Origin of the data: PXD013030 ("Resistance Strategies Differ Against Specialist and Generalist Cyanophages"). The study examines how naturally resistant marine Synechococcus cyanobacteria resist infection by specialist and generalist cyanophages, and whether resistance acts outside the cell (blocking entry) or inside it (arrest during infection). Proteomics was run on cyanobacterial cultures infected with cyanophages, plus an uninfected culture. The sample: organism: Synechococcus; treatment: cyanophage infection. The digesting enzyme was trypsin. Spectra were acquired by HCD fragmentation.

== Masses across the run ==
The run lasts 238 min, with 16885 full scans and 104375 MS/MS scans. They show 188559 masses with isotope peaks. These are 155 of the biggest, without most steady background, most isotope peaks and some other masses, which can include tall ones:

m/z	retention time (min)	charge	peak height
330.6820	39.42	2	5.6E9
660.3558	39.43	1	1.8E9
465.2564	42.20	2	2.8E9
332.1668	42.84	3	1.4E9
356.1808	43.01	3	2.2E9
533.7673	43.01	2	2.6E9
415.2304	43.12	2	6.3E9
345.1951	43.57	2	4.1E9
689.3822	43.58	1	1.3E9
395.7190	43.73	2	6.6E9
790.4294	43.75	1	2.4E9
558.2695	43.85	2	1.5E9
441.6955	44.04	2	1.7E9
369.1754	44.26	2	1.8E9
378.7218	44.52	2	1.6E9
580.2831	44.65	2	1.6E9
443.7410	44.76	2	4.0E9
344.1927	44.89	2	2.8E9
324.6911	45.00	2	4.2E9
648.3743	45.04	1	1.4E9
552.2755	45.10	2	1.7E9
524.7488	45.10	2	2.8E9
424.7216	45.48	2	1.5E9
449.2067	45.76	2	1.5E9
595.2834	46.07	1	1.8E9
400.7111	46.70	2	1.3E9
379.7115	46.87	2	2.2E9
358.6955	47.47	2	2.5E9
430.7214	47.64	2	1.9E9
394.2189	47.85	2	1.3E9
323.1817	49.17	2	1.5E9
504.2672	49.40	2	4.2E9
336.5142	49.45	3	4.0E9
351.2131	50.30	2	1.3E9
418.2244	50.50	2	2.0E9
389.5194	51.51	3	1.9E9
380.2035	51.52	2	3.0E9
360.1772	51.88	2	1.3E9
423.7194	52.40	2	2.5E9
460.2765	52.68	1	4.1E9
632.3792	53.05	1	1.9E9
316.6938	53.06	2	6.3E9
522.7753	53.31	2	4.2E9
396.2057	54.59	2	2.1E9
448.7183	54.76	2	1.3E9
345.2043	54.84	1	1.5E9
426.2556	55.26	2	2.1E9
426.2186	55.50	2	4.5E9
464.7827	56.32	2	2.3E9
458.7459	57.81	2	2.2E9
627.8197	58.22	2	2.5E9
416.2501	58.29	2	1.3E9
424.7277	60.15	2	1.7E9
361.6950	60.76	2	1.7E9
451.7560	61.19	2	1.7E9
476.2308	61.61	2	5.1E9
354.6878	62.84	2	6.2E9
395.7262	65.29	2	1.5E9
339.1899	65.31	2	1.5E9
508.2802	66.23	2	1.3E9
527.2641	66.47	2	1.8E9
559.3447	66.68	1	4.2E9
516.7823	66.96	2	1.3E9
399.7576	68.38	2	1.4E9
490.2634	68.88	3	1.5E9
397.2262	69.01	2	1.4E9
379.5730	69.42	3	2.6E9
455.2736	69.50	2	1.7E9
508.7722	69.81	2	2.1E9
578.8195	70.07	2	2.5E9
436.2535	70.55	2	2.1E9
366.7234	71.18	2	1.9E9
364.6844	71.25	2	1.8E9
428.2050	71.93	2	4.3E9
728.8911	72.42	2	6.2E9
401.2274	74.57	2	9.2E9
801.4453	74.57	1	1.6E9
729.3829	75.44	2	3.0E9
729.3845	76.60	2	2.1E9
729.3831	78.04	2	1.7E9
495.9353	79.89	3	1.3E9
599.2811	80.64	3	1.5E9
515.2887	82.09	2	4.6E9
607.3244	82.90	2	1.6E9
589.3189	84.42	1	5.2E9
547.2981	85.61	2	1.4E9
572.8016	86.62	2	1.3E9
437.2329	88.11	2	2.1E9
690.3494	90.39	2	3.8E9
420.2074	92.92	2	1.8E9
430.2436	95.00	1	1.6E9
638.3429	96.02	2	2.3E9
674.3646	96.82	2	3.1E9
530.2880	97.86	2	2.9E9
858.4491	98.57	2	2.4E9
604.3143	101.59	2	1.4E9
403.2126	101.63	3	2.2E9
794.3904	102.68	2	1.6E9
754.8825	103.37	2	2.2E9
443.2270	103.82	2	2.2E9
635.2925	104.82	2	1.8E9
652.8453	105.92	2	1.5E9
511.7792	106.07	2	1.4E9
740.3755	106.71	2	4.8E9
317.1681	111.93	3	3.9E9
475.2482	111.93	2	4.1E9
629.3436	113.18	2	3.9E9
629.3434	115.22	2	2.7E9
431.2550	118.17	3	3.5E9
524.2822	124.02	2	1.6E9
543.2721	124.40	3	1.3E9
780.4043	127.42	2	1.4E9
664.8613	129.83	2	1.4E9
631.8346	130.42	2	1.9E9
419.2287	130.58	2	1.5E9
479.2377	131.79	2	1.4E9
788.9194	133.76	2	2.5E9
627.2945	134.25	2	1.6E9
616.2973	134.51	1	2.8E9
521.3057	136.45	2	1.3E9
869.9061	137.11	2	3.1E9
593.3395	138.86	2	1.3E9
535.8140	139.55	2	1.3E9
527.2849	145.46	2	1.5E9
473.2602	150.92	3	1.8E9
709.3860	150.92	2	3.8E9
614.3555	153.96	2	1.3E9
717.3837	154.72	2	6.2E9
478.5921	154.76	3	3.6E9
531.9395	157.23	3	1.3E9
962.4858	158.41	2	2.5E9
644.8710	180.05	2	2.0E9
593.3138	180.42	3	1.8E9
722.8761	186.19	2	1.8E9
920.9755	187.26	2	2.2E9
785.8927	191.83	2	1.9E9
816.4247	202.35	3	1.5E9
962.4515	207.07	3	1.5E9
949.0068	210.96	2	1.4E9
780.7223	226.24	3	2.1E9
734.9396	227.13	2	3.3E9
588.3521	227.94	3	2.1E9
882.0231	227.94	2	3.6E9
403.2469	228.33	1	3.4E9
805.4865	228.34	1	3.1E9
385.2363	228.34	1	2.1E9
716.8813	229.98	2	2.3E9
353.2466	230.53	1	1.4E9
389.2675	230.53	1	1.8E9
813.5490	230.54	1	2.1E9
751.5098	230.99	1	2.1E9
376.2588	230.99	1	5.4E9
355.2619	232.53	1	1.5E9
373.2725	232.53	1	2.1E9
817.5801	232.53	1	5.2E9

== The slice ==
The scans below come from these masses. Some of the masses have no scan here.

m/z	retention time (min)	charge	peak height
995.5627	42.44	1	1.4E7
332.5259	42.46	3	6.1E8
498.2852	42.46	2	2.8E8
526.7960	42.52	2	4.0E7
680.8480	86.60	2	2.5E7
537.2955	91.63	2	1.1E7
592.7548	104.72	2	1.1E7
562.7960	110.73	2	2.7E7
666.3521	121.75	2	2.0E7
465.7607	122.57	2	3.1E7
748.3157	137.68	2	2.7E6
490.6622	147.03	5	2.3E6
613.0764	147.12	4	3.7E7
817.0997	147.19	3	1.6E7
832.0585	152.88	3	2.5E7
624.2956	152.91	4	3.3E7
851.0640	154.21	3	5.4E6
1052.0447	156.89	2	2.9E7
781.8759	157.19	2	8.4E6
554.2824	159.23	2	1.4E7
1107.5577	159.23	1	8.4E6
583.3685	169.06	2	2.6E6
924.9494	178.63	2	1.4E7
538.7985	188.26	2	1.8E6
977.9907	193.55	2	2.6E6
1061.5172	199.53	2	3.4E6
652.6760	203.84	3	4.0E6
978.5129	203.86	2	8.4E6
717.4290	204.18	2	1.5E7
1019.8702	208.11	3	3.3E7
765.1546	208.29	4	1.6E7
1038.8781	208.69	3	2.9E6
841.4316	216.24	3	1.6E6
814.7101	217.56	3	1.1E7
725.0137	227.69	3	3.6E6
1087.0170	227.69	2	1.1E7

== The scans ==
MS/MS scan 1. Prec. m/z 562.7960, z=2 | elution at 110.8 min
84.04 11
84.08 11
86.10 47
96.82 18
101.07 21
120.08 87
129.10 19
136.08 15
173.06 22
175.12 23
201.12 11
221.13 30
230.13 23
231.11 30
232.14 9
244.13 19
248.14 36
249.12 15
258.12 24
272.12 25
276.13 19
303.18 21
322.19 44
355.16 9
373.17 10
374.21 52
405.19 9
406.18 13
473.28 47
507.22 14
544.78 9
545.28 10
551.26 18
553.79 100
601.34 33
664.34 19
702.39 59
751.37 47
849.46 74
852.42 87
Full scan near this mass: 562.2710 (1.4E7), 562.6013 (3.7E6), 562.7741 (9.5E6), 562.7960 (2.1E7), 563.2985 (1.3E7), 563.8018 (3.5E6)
Peak labels: 84.04 [imm. Q-17], 101.07 [a1], 120.08 [imm. F], 175.12 [y1], 221.13 [internal FT-28], 231.11 [internal FT-18], 232.14 [y2], 248.14 [a2], 249.12 [internal FT], 258.12 [b2-18], 276.13 [b2], 303.18 [y3], 374.21 [y4], 405.19 [b3-18], 406.18 [b3-17], 473.28 [y5], 507.22 [b4-17], 553.79 [prec-18^2], 601.34 [y6], 702.39 [y7], 751.37 [b6], 849.46 [y8]
First choice: QFFTQVAAGR, 99%
Looks chimeric with: DGVTSINDFR, charge 2, m/z 562.27; its peaks: 173.06 [b2], 272.12 [b3], 322.19 [y2], 373.17 [b4], 551.26 [y4], 664.34 [y5], 852.42 [y7]

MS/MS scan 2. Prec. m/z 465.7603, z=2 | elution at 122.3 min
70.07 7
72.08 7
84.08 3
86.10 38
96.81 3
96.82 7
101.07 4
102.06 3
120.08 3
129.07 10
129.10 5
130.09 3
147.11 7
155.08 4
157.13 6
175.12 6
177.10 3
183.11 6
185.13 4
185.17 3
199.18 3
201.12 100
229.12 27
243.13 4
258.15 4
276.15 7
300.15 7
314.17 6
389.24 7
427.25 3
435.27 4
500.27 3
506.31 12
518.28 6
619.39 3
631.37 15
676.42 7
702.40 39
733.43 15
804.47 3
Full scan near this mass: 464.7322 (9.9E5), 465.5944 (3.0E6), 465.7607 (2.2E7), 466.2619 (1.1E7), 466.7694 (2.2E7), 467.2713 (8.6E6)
Peak labels: 84.08 [imm. K-17], 86.10 [imm. L/I], 102.06 [imm. E], 129.10 [y1-18], 130.09 [y1-17], 147.11 [y1], 157.13 [internal LA-28], 185.13 [internal LA], 201.12 [a2], 229.12 [b2], 243.13 [internal LE], 258.15 [y2-18], 276.15 [y2], 300.15 [b3], 314.17 [internal ALE], 389.24 [y3], 427.25 [internal LALE], 500.27 [y4-18], 518.28 [y4], 631.37 [y5], 702.40 [y6]
First choice: DLALELEK, 75%; alternatively DIALELEK, 20%
Mass alone cannot separate the I and L versions.

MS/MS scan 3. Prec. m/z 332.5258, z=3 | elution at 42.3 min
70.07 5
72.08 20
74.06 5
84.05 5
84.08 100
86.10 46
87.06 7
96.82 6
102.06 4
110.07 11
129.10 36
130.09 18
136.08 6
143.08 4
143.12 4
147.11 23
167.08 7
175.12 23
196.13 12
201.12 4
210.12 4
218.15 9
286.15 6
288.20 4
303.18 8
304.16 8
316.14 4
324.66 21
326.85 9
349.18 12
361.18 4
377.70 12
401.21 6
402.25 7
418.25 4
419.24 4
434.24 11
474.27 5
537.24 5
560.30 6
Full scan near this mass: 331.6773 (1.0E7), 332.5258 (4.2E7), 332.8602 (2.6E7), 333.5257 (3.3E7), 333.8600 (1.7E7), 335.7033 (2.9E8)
Peak labels: 74.06 [y1^2], 84.08 [imm. K-17], 86.10 [imm. L/I], 87.06 [imm. N], 110.07 [imm. H], 129.10 [y1-18], 130.09 [y1-17], 147.11 [y1], 201.12 [y2-17], 210.12 [b4-17^2], 218.15 [y2], 324.66 [b6-17^2], 326.85 [prec-17^3], 349.18 [y6^2], 377.70 [y7^2], 419.24 [b4-17], 434.24 [y8^2], 560.30 [y5]
First choice: KLGHNDLAK, 99%

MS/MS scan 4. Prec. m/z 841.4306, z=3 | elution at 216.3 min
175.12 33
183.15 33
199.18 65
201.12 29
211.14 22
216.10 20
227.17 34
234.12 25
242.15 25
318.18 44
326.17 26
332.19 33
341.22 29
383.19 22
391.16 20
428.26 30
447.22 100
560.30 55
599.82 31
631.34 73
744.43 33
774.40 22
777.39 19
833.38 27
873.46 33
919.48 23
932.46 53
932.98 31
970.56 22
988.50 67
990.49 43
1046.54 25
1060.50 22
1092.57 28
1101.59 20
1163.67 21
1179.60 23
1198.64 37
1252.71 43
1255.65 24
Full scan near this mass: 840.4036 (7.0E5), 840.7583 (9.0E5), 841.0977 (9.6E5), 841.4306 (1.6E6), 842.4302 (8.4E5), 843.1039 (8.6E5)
Peak labels: none made
First choice: none found

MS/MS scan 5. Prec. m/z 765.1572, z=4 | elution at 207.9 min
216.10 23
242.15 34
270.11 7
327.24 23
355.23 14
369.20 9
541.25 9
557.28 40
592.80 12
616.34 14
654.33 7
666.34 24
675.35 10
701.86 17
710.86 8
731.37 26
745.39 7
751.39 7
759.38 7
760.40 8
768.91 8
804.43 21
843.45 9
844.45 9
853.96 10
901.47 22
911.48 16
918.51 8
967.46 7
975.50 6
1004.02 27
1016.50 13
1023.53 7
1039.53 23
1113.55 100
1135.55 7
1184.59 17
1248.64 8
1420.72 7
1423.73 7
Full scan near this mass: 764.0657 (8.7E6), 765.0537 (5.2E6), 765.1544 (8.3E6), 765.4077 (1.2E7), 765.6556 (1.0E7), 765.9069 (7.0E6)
Peak labels: 242.15 [b3], 270.11 [internal PDG], 327.24 [a4], 355.23 [b4], 557.28 [y10^2], 592.80 [y11^2], 616.34 [y5], 731.37 [y6], 745.39 [b16^2], 843.45 [b18-18^2], 844.45 [y7], 901.47 [y8], 1016.50 [y9], 1113.55 [y10], 1184.59 [y11]
First choice: AIGLPLFAAEGHGSPAITAVAPDGIDAEQLR, 90%

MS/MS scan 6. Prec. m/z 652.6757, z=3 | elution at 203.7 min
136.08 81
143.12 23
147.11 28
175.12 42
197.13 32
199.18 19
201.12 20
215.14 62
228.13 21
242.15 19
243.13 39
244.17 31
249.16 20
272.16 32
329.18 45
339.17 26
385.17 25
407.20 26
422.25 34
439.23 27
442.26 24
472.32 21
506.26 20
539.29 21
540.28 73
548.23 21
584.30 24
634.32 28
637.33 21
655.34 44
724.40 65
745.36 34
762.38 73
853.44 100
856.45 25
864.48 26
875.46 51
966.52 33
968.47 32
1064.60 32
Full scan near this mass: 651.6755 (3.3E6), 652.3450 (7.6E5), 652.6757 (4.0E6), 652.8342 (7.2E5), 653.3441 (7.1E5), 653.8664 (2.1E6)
Peak labels: 147.11 [y1], 228.13 [b2], 339.17 [b3-17], 385.17 [internal APSE], 407.20 [y3], 506.26 [y4], 584.30 [b5], 634.32 [y5], 637.33 [b6-18], 655.34 [b6], 745.36 [y6-17], 762.38 [y6], 875.46 [y7], 968.47 [b9]
First choice: QVQEVAPSELIQQVMEK, 99%

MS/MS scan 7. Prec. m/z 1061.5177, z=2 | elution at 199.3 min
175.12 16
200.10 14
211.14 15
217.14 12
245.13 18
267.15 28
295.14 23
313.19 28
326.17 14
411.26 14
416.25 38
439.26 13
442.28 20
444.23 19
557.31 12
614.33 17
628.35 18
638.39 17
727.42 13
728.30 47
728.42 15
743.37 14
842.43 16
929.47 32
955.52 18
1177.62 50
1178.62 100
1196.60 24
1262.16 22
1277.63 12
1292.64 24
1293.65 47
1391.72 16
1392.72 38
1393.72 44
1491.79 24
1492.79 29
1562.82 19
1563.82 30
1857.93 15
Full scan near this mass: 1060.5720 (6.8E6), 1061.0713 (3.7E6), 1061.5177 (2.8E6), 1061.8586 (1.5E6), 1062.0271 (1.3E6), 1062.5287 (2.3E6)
Peak labels: 416.25 [y4], 728.30 [b7], 1196.60 [y12], 1277.63 [y13-18]
First choice: C[Carbamidomethyl]VVN[Ammonia-loss]SNAVVGSEGFGFVPTAK, 20%; alternatively C[Carbamidomethyl]VVNSN[Ammonia-loss]AVVGSEGFGFVPTAK, 20%; alternatively something else, 60%
The peaks do not settle the modification site.

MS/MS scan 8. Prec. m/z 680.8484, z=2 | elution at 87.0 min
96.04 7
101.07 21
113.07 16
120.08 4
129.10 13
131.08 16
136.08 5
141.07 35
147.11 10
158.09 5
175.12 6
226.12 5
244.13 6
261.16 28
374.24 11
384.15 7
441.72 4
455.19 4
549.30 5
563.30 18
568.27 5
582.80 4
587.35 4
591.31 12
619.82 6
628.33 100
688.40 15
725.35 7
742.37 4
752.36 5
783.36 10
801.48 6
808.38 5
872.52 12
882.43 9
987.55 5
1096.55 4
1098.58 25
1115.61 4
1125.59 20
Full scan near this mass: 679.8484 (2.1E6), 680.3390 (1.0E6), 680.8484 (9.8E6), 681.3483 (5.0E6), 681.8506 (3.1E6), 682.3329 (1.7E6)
Peak labels: none made
First choice: unknown

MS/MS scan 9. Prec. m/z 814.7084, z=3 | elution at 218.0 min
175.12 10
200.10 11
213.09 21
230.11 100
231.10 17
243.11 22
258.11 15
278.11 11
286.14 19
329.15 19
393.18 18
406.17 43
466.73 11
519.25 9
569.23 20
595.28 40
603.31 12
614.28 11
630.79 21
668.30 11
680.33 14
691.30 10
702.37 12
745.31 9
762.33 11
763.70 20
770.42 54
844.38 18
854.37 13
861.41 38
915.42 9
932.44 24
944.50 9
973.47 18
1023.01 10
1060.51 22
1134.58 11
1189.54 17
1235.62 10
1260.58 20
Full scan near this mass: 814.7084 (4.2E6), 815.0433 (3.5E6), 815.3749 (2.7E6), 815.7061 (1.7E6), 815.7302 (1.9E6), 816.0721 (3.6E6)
Peak labels: 200.10 [internal AQ], 213.09 [y2-17], 230.11 [y2], 243.11 [internal NQ], 258.11 [internal QE], 278.11 [internal NY], 286.14 [internal AVD], 329.15 [internal AQE], 393.18 [y3], 406.17 [internal YNQ], 519.25 [b5], 569.23 [internal YNQY], 745.31 [b7-17], 844.38 [b8-17], 861.41 [b8], 915.42 [b9-17], 932.44 [b9], 1060.51 [b10], 1189.54 [b11], 1260.58 [b12]
First choice: LAGNYDQVAQEAVDAVYNQYPN, 90%

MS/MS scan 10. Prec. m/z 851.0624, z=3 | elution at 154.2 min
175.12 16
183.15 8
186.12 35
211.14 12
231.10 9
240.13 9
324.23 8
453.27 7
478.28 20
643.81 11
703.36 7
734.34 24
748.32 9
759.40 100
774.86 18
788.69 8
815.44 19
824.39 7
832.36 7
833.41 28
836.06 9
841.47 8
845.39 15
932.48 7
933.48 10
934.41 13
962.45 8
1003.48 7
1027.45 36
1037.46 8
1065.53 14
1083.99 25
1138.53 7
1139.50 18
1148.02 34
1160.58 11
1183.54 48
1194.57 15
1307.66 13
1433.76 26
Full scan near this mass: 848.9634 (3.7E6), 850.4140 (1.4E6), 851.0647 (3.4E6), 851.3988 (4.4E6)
Peak labels: 175.12 [y1], 231.10 [internal ET], 240.13 [b2-17], 478.28 [y4], 643.81 [y11^2], 774.86 [y13^2], 845.39 [prec-17^3], 934.41 [y16^2], 1003.48 [b9], 1027.45 [y18^2], 1037.46 [b18^2], 1083.99 [y19^2], 1139.50 [y20-17^2], 1148.02 [y20^2], 1183.54 [y21^2]
First choice: K[Carbamidomethyl]AQLGEGFDFDRETYGSDGVFR, 30%; alternatively [Carbamidomethyl]-KAQLGEGFDFDRETYGSDGVFR, 10%; alternatively something else, 60%
The peaks do not settle the modification site.

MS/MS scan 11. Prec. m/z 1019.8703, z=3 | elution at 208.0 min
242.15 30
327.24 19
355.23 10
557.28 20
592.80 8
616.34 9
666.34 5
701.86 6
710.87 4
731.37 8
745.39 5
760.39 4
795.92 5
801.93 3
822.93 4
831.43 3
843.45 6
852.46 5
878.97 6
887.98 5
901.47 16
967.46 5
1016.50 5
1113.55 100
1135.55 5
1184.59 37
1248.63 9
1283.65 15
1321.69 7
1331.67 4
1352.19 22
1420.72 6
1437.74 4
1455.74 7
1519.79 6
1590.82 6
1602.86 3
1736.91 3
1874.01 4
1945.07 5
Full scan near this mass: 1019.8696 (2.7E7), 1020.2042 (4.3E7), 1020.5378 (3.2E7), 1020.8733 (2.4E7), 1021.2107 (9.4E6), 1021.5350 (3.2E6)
The same neutral mass as scan 5, in a different charge state and at about the same time. Recurring here: scan 5's y5, y6, y8, y9, y10, y10^2, y11 and y11^2.
Peak labels: 242.15 [b3], 327.24 [a4], 355.23 [b4], 557.28 [y10^2], 592.80 [y11^2], 616.34 [y5], 731.37 [y6], 745.39 [b16^2], 801.93 [b17^2], 843.45 [b18-18^2], 852.46 [b18^2], 878.97 [b19-18^2], 887.98 [b19^2], 901.47 [y8], 1016.50 [y9], 1113.55 [y10], 1184.59 [y11], 1283.65 [y12], 1321.69 [b14], 1352.19 [y27^2], 1437.74 [y14-18], 1455.74 [y14], 1602.86 [b17], 1736.91 [y17], 1874.01 [b20]
First choice: AIGLPLFAAEGHGSPAITAVAPDGIDAEQLR, 90%

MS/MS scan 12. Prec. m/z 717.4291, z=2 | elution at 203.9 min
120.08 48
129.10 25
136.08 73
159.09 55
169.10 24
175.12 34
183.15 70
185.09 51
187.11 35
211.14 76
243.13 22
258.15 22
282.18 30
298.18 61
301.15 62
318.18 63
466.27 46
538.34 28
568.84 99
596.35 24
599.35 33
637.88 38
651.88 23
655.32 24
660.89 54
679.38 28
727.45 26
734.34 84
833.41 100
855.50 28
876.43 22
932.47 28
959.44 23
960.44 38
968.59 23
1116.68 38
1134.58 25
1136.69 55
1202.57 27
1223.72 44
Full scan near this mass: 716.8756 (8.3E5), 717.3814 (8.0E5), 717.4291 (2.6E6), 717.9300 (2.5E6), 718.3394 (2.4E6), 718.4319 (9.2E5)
Peak labels: 159.09 [imm. W], 169.10 [internal PA], 183.15 [a2], 185.09 [internal PS], 211.14 [b2], 282.18 [internal PAL], 298.18 [b3], 318.18 [y2], 466.27 [b5], 538.34 [internal PALQK], 568.84 [y10^2], 599.35 [y5], 651.88 [b12^2], 660.89 [y12^2], 727.45 [y6], 855.50 [y7], 968.59 [y8], 1116.68 [b11], 1136.69 [y10], 1223.72 [y11]
First choice: LPSPALQKPLAWL, 99%

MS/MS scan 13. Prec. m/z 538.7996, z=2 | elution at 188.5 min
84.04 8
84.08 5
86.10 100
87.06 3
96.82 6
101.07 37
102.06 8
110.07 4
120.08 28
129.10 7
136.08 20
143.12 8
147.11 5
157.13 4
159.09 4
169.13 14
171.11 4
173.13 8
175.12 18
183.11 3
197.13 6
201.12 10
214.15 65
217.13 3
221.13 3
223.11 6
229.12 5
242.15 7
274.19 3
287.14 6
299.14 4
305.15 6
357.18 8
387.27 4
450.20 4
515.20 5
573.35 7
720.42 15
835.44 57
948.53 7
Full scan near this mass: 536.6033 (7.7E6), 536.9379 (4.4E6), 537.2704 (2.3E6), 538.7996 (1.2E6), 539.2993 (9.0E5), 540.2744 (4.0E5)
Peak labels: 86.10 [imm. L/I], 101.07 [a1], 120.08 [imm. F], 159.09 [imm. W], 175.12 [y1], 201.12 [internal ID-28], 214.15 [a2], 229.12 [internal ID], 242.15 [b2], 274.19 [y2], 357.18 [b3], 387.27 [y3], 573.35 [y4], 720.42 [y5], 835.44 [y6], 948.53 [y7]
First choice: [Carbamidomethyl]-AIDFWLVR, 85%; alternatively something else, 15%

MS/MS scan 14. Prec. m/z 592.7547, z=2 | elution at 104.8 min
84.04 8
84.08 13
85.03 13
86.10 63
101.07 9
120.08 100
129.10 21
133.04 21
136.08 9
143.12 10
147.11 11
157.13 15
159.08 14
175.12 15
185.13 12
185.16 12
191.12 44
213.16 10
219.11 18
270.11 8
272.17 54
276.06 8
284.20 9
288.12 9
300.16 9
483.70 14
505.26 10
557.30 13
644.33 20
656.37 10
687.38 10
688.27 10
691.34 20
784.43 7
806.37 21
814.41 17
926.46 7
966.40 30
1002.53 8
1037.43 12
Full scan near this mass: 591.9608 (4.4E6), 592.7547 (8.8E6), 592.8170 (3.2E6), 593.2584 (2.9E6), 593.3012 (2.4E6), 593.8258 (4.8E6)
Peak labels: 84.08 [imm. K-17], 120.08 [imm. F], 129.10 [y1-18], 133.04 [imm. C(cam)], 147.11 [y1], 191.12 [a2], 219.11 [b2], 270.11 [internal TDA-18], 288.12 [internal TDA], 483.70 [y8^2], 505.26 [y5], 691.34 [y6], 806.37 [y7], 966.40 [y8], 1037.43 [y9]
First choice: FAC[Carbamidomethyl]DWTDAAK, 99%

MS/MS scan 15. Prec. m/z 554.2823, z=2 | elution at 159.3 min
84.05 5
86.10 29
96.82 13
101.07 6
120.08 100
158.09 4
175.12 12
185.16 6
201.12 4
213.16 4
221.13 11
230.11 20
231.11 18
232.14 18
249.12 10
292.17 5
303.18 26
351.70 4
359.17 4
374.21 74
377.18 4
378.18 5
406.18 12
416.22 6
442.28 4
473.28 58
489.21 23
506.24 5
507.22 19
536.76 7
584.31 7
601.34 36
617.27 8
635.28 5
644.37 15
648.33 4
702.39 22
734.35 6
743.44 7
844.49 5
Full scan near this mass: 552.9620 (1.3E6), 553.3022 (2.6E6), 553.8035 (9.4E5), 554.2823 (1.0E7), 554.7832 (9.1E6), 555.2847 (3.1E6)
Against scan 1, the neutral mass is about 17.03 Da lighter. Shared peaks include that scan's y1, y2, y3, y4, y5, y6 and y7. Shifted by that mass: scan 1's b6 to 734.35.
Peak labels: 84.05 [a1], 101.07 [imm. Q], 120.08 [imm. F], 158.09 [y1-17], 175.12 [y1], 221.13 [internal FT-28], 230.11 [internal TQ], 231.11 [a2], 232.14 [y2], 249.12 [internal FT], 303.18 [y3], 351.70 [y7^2], 359.17 [internal FTQ-18], 374.21 [y4], 377.18 [internal FTQ], 378.18 [a3], 406.18 [b3], 473.28 [y5], 489.21 [b4-18], 507.22 [b4], 584.31 [y6-17], 601.34 [y6], 617.27 [b5-18], 635.28 [b5], 702.39 [y7], 734.35 [b6]
First choice: [Gln->pyro-Glu]-QFFTQVAAGR, 99%

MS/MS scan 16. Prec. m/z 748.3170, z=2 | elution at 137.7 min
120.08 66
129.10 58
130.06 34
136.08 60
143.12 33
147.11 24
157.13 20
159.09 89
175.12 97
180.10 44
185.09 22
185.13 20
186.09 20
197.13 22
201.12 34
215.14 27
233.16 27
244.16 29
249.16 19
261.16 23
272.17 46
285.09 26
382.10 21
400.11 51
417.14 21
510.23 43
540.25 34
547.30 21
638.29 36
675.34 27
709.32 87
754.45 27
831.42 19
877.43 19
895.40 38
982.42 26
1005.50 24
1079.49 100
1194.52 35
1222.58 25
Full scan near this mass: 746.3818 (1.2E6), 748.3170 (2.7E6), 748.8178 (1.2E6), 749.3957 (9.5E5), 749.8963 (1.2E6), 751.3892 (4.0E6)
Peak labels: 136.08 [imm. Y], 159.09 [imm. W], 175.12 [y1], 185.09 [internal PS], 186.09 [internal QG], 417.14 [b3], 510.23 [y4], 540.25 [y9^2], 638.29 [y5], 709.32 [y6], 895.40 [y7], 982.42 [y8], 1079.49 [y9], 1194.52 [y10]
First choice: WDDPSWAQGYDR, 99%

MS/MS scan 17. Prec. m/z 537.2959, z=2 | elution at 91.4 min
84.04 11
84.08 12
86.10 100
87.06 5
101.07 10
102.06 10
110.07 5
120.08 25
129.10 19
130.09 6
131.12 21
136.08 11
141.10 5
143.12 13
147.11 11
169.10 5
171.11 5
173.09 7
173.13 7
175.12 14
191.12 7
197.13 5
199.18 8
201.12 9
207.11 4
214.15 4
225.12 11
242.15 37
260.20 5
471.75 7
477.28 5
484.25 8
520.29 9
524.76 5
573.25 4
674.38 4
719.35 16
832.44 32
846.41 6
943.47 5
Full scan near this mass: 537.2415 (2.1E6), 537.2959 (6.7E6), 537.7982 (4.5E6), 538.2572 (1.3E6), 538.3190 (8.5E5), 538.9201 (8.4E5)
Peak labels: 84.04 [imm. E-18], 84.08 [imm. K-17], 86.10 [imm. L/I], 101.07 [imm. Q], 102.06 [imm. E], 129.10 [y1-18], 130.09 [y1-17], 147.11 [y1], 173.13 [internal IS-28], 201.12 [internal IS], 214.15 [a2], 225.12 [b2-17], 242.15 [b2], 260.20 [y2], 471.75 [y8-18^2], 719.35 [y6], 832.44 [y7], 943.47 [y8-17]
First choice: LQISDQEIK, 98%

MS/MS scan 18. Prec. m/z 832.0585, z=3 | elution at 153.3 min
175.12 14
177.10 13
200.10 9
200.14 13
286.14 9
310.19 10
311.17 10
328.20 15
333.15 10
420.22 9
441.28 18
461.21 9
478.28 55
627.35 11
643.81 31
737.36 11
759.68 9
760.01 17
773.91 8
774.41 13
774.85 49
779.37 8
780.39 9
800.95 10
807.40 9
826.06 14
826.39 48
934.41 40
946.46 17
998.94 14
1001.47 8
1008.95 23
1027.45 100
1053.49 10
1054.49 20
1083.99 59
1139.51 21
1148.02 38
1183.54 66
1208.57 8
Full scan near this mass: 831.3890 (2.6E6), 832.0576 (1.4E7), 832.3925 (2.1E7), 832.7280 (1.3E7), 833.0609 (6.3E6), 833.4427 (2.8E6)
Peak labels: 175.12 [y1], 200.10 [internal AQ], 200.14 [b2], 310.19 [b3-18], 311.17 [b3-17], 328.20 [b3], 441.28 [b4], 478.28 [y4], 627.35 [b6], 643.81 [y11^2], 737.36 [y7], 774.85 [y13^2], 826.06 [prec-18^3], 826.39 [prec-17^3], 934.41 [y16^2], 946.46 [b9], 998.94 [y17^2], 1001.47 [y9], 1008.95 [b18^2], 1027.45 [y18^2], 1083.99 [y19^2], 1139.51 [y20-17^2], 1148.02 [y20^2], 1183.54 [y21^2], 1208.57 [b11]
First choice: KAQLGEGFDFDRETYGSDGVFR, 99%

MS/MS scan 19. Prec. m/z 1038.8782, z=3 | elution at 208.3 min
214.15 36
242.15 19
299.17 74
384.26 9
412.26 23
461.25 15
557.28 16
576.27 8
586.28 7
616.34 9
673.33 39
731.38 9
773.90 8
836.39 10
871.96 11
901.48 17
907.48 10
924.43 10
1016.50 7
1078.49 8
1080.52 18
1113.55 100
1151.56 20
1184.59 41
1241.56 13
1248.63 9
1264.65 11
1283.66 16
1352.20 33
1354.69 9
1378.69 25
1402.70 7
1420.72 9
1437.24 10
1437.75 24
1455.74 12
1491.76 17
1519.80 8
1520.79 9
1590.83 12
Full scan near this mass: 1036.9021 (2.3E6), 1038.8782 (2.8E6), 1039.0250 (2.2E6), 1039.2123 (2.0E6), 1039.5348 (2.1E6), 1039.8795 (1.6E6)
Peak labels: 214.15 [a2], 242.15 [b2], 299.17 [b3], 384.26 [a4], 412.26 [b4], 557.28 [y10^2], 616.34 [y5], 773.90 [b16^2], 871.96 [b18-18^2], 901.48 [y8], 907.48 [b19-18^2], 1016.50 [y9], 1113.55 [y10], 1184.59 [y11], 1283.66 [y12], 1352.20 [y27^2], 1354.69 [y13], 1437.24 [y29^2], 1437.75 [y29^2 iso1], 1455.74 [y14]
First choice: [Carbamidomethyl]-AIGLPLFAAEGHGSPAITAVAPDGIDAEQLR, 35%; alternatively something else, 65%

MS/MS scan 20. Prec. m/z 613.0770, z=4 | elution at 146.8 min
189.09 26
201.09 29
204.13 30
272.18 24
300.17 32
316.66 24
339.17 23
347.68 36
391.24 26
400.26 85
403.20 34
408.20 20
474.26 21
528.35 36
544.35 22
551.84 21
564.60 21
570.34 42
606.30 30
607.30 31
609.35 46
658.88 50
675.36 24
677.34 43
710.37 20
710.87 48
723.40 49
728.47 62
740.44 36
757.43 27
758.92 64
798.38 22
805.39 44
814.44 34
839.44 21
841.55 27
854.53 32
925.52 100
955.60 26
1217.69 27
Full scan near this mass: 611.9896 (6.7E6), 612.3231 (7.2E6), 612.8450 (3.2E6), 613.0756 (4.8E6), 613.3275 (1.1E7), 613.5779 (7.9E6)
Peak labels: 201.09 [internal AE], 204.13 [y2], 339.17 [b7^2], 400.26 [y4], 403.20 [b8^2], 408.20 [internal HGVN], 528.35 [y5], 551.84 [y10^2], 606.30 [b6], 609.35 [y11^2], 658.88 [y12^2], 677.34 [b7], 723.40 [y13^2], 728.47 [y7], 758.92 [y14^2], 805.39 [b8], 814.44 [y15-17^2], 841.55 [y8], 955.60 [y9], 1217.69 [y11]
First choice: TPHGVNAQQAEVDFNLSIKPVGK, 99%

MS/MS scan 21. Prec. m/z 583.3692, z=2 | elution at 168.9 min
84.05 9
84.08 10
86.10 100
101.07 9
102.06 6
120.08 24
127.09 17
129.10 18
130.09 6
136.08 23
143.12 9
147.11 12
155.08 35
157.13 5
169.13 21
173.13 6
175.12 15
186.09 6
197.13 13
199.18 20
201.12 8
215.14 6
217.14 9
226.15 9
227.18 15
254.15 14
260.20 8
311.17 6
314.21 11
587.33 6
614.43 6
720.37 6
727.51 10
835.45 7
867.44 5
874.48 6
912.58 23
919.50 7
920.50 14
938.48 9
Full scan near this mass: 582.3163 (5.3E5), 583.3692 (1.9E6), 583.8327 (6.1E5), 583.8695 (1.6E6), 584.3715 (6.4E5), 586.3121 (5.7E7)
Peak labels: none made
First choice: unknown

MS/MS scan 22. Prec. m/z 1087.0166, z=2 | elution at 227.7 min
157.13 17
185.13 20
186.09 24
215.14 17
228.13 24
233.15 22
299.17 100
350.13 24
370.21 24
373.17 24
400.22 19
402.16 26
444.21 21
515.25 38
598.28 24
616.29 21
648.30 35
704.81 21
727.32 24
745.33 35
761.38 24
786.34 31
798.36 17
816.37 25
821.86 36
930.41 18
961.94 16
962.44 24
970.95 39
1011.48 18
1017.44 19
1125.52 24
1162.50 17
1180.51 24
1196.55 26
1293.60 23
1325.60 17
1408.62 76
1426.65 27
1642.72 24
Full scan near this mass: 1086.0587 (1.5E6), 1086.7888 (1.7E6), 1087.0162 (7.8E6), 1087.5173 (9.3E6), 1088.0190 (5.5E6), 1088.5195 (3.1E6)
Peak labels: 157.13 [internal AI-28], 185.13 [internal AI], 186.09 [internal AN], 215.14 [y2-18], 228.13 [internal IN], 233.15 [y2], 299.17 [internal AIN], 350.13 [internal DYA], 370.21 [internal AINA], 373.17 [b4], 400.22 [y4-18], 402.16 [internal EANS], 444.21 [b5], 515.25 [b6], 598.28 [b7-18], 616.29 [b7], 727.32 [b8-18], 745.33 [b8], 798.36 [b9-18], 816.37 [b9], 930.41 [b10], 1017.44 [b11], 1162.50 [b12-18], 1180.51 [b12], 1293.60 [b13], 1408.62 [b14], 1642.72 [b16]
First choice: LSGDAATEANSYIDYAINALT, 99%

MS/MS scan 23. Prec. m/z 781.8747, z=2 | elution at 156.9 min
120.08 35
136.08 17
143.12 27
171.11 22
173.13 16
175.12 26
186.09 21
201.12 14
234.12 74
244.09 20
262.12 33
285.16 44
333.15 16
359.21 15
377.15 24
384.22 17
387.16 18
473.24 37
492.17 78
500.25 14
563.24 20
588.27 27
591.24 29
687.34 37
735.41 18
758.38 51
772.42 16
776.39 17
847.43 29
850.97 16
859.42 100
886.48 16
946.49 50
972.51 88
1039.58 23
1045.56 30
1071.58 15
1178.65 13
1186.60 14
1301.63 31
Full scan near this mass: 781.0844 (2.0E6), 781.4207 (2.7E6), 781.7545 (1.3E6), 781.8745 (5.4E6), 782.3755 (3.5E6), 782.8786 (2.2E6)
Peak labels: 120.08 [imm. F], 143.12 [internal AV-28], 171.11 [internal AV], 175.12 [y1], 234.12 [a2], 262.12 [b2], 359.21 [y3], 377.15 [b3], 473.24 [y4], 492.17 [b4], 563.24 [a5], 588.27 [y5], 591.24 [b5], 687.34 [y6], 758.38 [y7], 859.42 [y8], 972.51 [y9], 1071.58 [y10], 1186.60 [y11], 1301.63 [y12]
First choice: [Carbamidomethyl]-GFDDVLTAVDNPSR, 70%; alternatively something else, 30%

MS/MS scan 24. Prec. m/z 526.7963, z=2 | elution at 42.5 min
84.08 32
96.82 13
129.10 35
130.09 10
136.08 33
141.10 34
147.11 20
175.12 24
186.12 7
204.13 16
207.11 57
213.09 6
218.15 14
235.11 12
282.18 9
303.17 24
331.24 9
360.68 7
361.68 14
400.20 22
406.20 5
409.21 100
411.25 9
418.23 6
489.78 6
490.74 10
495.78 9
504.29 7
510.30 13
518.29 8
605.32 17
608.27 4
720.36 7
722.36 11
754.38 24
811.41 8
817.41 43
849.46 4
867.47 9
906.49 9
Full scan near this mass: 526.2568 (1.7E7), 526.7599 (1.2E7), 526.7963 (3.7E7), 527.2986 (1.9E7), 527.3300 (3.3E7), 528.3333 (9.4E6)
Peak labels: 84.08 [imm. K-17], 129.10 [y1-18], 130.09 [y1-17], 147.11 [y1], 186.12 [b1], 218.15 [y2], 282.18 [b2-17], 331.24 [y3], 361.68 [b6^2], 418.23 [b7^2], 518.29 [prec-17^2], 722.36 [b6], 754.38 [y7], 849.46 [y8-18], 867.47 [y8], 906.49 [b8]
First choice: [Carbamidomethyl]-KLGHNDLAK, 50%; alternatively K[Carbamidomethyl]LGHNDLAK, 20%; alternatively something else, 30%
The peaks do not settle the modification site.

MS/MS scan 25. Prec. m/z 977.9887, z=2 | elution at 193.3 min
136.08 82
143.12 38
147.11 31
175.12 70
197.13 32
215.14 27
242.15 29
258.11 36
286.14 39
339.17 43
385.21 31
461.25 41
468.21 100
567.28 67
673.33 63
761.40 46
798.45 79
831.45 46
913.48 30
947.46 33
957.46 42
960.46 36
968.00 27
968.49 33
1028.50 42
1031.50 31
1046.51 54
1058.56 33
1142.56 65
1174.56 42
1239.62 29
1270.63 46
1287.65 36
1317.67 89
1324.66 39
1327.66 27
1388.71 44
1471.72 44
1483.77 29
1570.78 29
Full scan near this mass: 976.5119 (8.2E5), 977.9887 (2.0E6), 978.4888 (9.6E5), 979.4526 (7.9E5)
Peak labels: 175.12 [y1], 286.14 [b3], 385.21 [b4], 1324.66 [y13], 1471.72 [y14], 1570.78 [y15]
First choice: VDAVVFGGGSLLQDSTSFR, 75%; alternatively something else, 25%

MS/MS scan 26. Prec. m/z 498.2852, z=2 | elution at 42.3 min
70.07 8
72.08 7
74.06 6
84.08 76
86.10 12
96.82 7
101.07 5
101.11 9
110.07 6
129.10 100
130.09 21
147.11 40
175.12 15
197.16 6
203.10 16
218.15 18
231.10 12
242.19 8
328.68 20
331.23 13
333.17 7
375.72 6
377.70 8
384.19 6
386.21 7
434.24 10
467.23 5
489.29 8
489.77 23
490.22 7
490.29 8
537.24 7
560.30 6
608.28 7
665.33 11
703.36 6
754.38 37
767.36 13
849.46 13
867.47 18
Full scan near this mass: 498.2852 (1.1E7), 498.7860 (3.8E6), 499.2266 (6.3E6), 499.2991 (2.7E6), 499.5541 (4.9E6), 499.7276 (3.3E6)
Same neutral mass as scan 3, in a different charge state and at about the same time. The peaks in common include that scan's y1, y2, y5, y7^2 and y8^2.
Peak labels: 84.08 [imm. K-17], 86.10 [imm. L/I], 101.11 [a1], 110.07 [imm. H], 129.10 [y1-18], 130.09 [y1-17], 147.11 [y1], 218.15 [y2], 242.19 [b2], 331.23 [y3], 333.17 [b6^2], 377.70 [y7^2], 434.24 [y8^2], 489.77 [prec-17^2], 560.30 [y5], 665.33 [b6], 754.38 [y7], 849.46 [b8], 867.47 [y8]
First choice: KLGHNDLAK, 99%

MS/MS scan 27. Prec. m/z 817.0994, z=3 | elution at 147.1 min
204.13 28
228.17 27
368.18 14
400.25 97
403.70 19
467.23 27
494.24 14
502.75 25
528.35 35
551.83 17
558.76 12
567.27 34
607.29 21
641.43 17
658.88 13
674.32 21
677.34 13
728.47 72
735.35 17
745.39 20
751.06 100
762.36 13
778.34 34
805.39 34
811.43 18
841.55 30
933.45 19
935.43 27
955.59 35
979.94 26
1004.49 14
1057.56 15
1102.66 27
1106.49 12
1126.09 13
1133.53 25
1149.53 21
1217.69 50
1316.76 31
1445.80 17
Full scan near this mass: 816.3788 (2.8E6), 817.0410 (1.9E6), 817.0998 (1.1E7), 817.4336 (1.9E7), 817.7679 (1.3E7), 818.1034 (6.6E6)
The same neutral mass as scan 20, in a different charge state and at about the same time. The peaks in common include that scan's y4, y5, y7, y8, y9, y10^2, y11 and y12^2.
Peak labels: 204.13 [y2], 400.25 [y4], 467.23 [b9^2], 494.24 [b10-17^2], 502.75 [b10^2], 528.35 [y5], 551.83 [y10^2], 558.76 [b11-17^2], 567.27 [b11^2], 641.43 [y6], 658.88 [y12^2], 674.32 [b13^2], 677.34 [b7], 728.47 [y7], 751.06 [y21^3], 805.39 [b8], 811.43 [prec-17^3], 841.55 [y8], 933.45 [b9], 955.59 [y9], 1004.49 [b10], 1057.56 [y20^2], 1102.66 [y10], 1126.09 [y21^2], 1133.53 [b11], 1217.69 [y11], 1316.76 [y12], 1445.80 [y13]
First choice: TPHGVNAQQAEVDFNLSIKPVGK, 99%

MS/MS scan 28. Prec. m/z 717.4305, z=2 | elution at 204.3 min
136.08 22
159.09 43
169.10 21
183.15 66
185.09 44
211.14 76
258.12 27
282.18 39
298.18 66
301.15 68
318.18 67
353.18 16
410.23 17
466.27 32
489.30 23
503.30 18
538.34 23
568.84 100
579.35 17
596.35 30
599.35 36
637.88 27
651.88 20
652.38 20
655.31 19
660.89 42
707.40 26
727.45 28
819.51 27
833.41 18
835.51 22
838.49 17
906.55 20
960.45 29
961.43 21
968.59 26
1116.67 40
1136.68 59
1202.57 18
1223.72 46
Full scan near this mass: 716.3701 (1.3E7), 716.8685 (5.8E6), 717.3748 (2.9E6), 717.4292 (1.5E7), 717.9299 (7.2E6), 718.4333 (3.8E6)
Same precursor as scan 12 and at about the same time. Recurring here: scan 12's y2, y5, y6, y8, y10, y10^2, y11 and y12^2.
Peak labels: 159.09 [imm. W], 169.10 [internal PA], 183.15 [a2], 185.09 [internal PS], 211.14 [b2], 258.12 [internal AW], 282.18 [internal PAL], 298.18 [b3], 318.18 [y2], 353.18 [internal PSPA], 466.27 [b5], 538.34 [internal PALQK], 568.84 [y10^2], 579.35 [b6], 599.35 [y5], 651.88 [b12^2], 652.38 [y12-17^2], 660.89 [y12^2], 707.40 [b7], 727.45 [y6], 835.51 [b8], 838.49 [y7-17], 968.59 [y8], 1116.67 [b11], 1136.68 [y10], 1223.72 [y11]
First choice: LPSPALQKPLAWL, 99%

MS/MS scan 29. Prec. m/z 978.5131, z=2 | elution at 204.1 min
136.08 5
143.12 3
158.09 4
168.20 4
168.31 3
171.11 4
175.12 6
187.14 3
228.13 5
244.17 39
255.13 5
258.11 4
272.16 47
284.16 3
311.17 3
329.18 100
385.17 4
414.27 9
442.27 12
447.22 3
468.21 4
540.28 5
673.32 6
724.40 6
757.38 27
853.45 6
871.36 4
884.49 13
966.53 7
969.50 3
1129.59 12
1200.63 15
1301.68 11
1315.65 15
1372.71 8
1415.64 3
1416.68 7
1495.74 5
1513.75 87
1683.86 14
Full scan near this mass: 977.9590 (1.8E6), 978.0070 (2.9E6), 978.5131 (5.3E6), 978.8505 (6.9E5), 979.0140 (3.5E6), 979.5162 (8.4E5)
Peak labels: 228.13 [b2], 468.21 [b4-17], 969.50 [prec-18^2], 1301.68 [y11], 1372.71 [y12]
First choice: QVQEVAPSELIQQVMEK, 60%; alternatively LDRGEISVQIRNPTSDR, 15%; alternatively something else, 25%
Another sequence also explains some of the peaks.

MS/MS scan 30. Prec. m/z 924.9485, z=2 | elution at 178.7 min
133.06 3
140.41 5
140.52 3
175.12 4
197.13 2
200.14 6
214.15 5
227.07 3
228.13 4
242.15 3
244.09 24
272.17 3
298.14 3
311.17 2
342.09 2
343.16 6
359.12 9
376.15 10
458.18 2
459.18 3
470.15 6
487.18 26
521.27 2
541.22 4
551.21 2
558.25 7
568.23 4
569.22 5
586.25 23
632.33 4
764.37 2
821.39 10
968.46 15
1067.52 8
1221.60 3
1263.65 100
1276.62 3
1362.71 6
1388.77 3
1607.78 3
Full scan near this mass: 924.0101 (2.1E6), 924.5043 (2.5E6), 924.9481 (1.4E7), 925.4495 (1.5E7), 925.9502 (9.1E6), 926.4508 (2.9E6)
Peak labels: 175.12 [y1], 197.13 [internal VP], 200.14 [internal QV-28], 227.07 [b2-17], 228.13 [internal QV], 244.09 [b2], 342.09 [b3-17], 343.16 [internal DQV], 359.12 [b3], 459.18 [a4], 470.15 [b4-17], 487.18 [b4], 521.27 [y5], 558.25 [a5], 568.23 [b5-18], 569.22 [b5-17], 586.25 [b5], 632.33 [y12^2], 764.37 [y7], 821.39 [y8], 968.46 [y9], 1067.52 [y10], 1263.65 [y12], 1362.71 [y13]
First choice: DQDQVPVVFGGWTSASR, 99%

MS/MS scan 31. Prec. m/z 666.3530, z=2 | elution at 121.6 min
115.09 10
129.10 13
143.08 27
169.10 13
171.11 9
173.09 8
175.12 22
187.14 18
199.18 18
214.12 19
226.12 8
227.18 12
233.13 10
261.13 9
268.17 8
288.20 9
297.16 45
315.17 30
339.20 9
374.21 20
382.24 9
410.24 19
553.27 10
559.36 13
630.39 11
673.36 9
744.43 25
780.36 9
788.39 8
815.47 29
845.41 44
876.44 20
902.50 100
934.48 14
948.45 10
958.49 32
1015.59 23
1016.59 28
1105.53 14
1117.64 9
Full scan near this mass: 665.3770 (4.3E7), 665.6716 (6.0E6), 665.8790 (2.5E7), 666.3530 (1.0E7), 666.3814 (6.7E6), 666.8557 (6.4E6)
Peak labels: 175.12 [y1], 199.18 [a2], 227.18 [b2], 288.20 [y2], 374.21 [b3], 553.27 [y9^2], 673.36 [y5], 788.39 [y6], 845.41 [y7], 958.49 [y8], 1105.53 [y9]
First choice: LLM[Oxidation]LGDQEQIR, 99%
Looks chimeric with: AAATISANASAIIR, charge 2, m/z 665.38; its peaks: 143.08 [b2], 214.12 [b3], 315.17 [b4], 559.36 [y5], 630.39 [y6], 744.43 [y7], 815.47 [y8], 902.50 [y9], 1015.59 [y10]

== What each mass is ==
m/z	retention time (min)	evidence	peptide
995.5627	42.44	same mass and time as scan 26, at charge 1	KLGHNDLAK
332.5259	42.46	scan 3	KLGHNDLAK
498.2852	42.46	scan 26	KLGHNDLAK
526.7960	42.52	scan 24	[Carbamidomethyl]-KLGHNDLAK (only a guess)
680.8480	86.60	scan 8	unassigned
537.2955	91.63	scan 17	LQISDQEIK
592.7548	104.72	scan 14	FAC[Carbamidomethyl]DWTDAAK
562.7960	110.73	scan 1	QFFTQVAAGR
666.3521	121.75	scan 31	LLM[Oxidation]LGDQEQIR
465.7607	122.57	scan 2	DLALELEK (I or L uncertain)
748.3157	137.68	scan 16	WDDPSWAQGYDR
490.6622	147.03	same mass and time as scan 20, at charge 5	TPHGVNAQQAEVDFNLSIKPVGK
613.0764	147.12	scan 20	TPHGVNAQQAEVDFNLSIKPVGK
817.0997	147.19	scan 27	TPHGVNAQQAEVDFNLSIKPVGK
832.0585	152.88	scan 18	KAQLGEGFDFDRETYGSDGVFR
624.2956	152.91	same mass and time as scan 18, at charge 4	KAQLGEGFDFDRETYGSDGVFR
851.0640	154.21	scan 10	K[Carbamidomethyl]AQLGEGFDFDRETYGSDGVFR (only a guess)
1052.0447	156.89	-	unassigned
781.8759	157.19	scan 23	[Carbamidomethyl]-GFDDVLTAVDNPSR (uncertain)
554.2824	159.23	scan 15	[Gln->pyro-Glu]-QFFTQVAAGR
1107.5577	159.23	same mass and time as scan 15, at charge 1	[Gln->pyro-Glu]-QFFTQVAAGR
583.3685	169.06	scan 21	unassigned
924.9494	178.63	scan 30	DQDQVPVVFGGWTSASR
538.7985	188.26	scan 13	[Carbamidomethyl]-AIDFWLVR
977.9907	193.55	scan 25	VDAVVFGGGSLLQDSTSFR (uncertain)
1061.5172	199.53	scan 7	C[Carbamidomethyl]VVN[Ammonia-loss]SNAVVGSEGFGFVPTAK (only a guess)
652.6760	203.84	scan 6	QVQEVAPSELIQQVMEK
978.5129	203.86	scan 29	QVQEVAPSELIQQVMEK (uncertain)
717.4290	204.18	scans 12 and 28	LPSPALQKPLAWL
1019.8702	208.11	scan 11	AIGLPLFAAEGHGSPAITAVAPDGIDAEQLR
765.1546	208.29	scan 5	AIGLPLFAAEGHGSPAITAVAPDGIDAEQLR
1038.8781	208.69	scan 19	[Carbamidomethyl]-AIGLPLFAAEGHGSPAITAVAPDGIDAEQLR (only a guess)
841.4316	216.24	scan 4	unassigned
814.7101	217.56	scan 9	LAGNYDQVAQEAVDAVYNQYPN
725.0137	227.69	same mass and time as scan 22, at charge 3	LSGDAATEANSYIDYAINALT
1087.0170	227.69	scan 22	LSGDAATEANSYIDYAINALT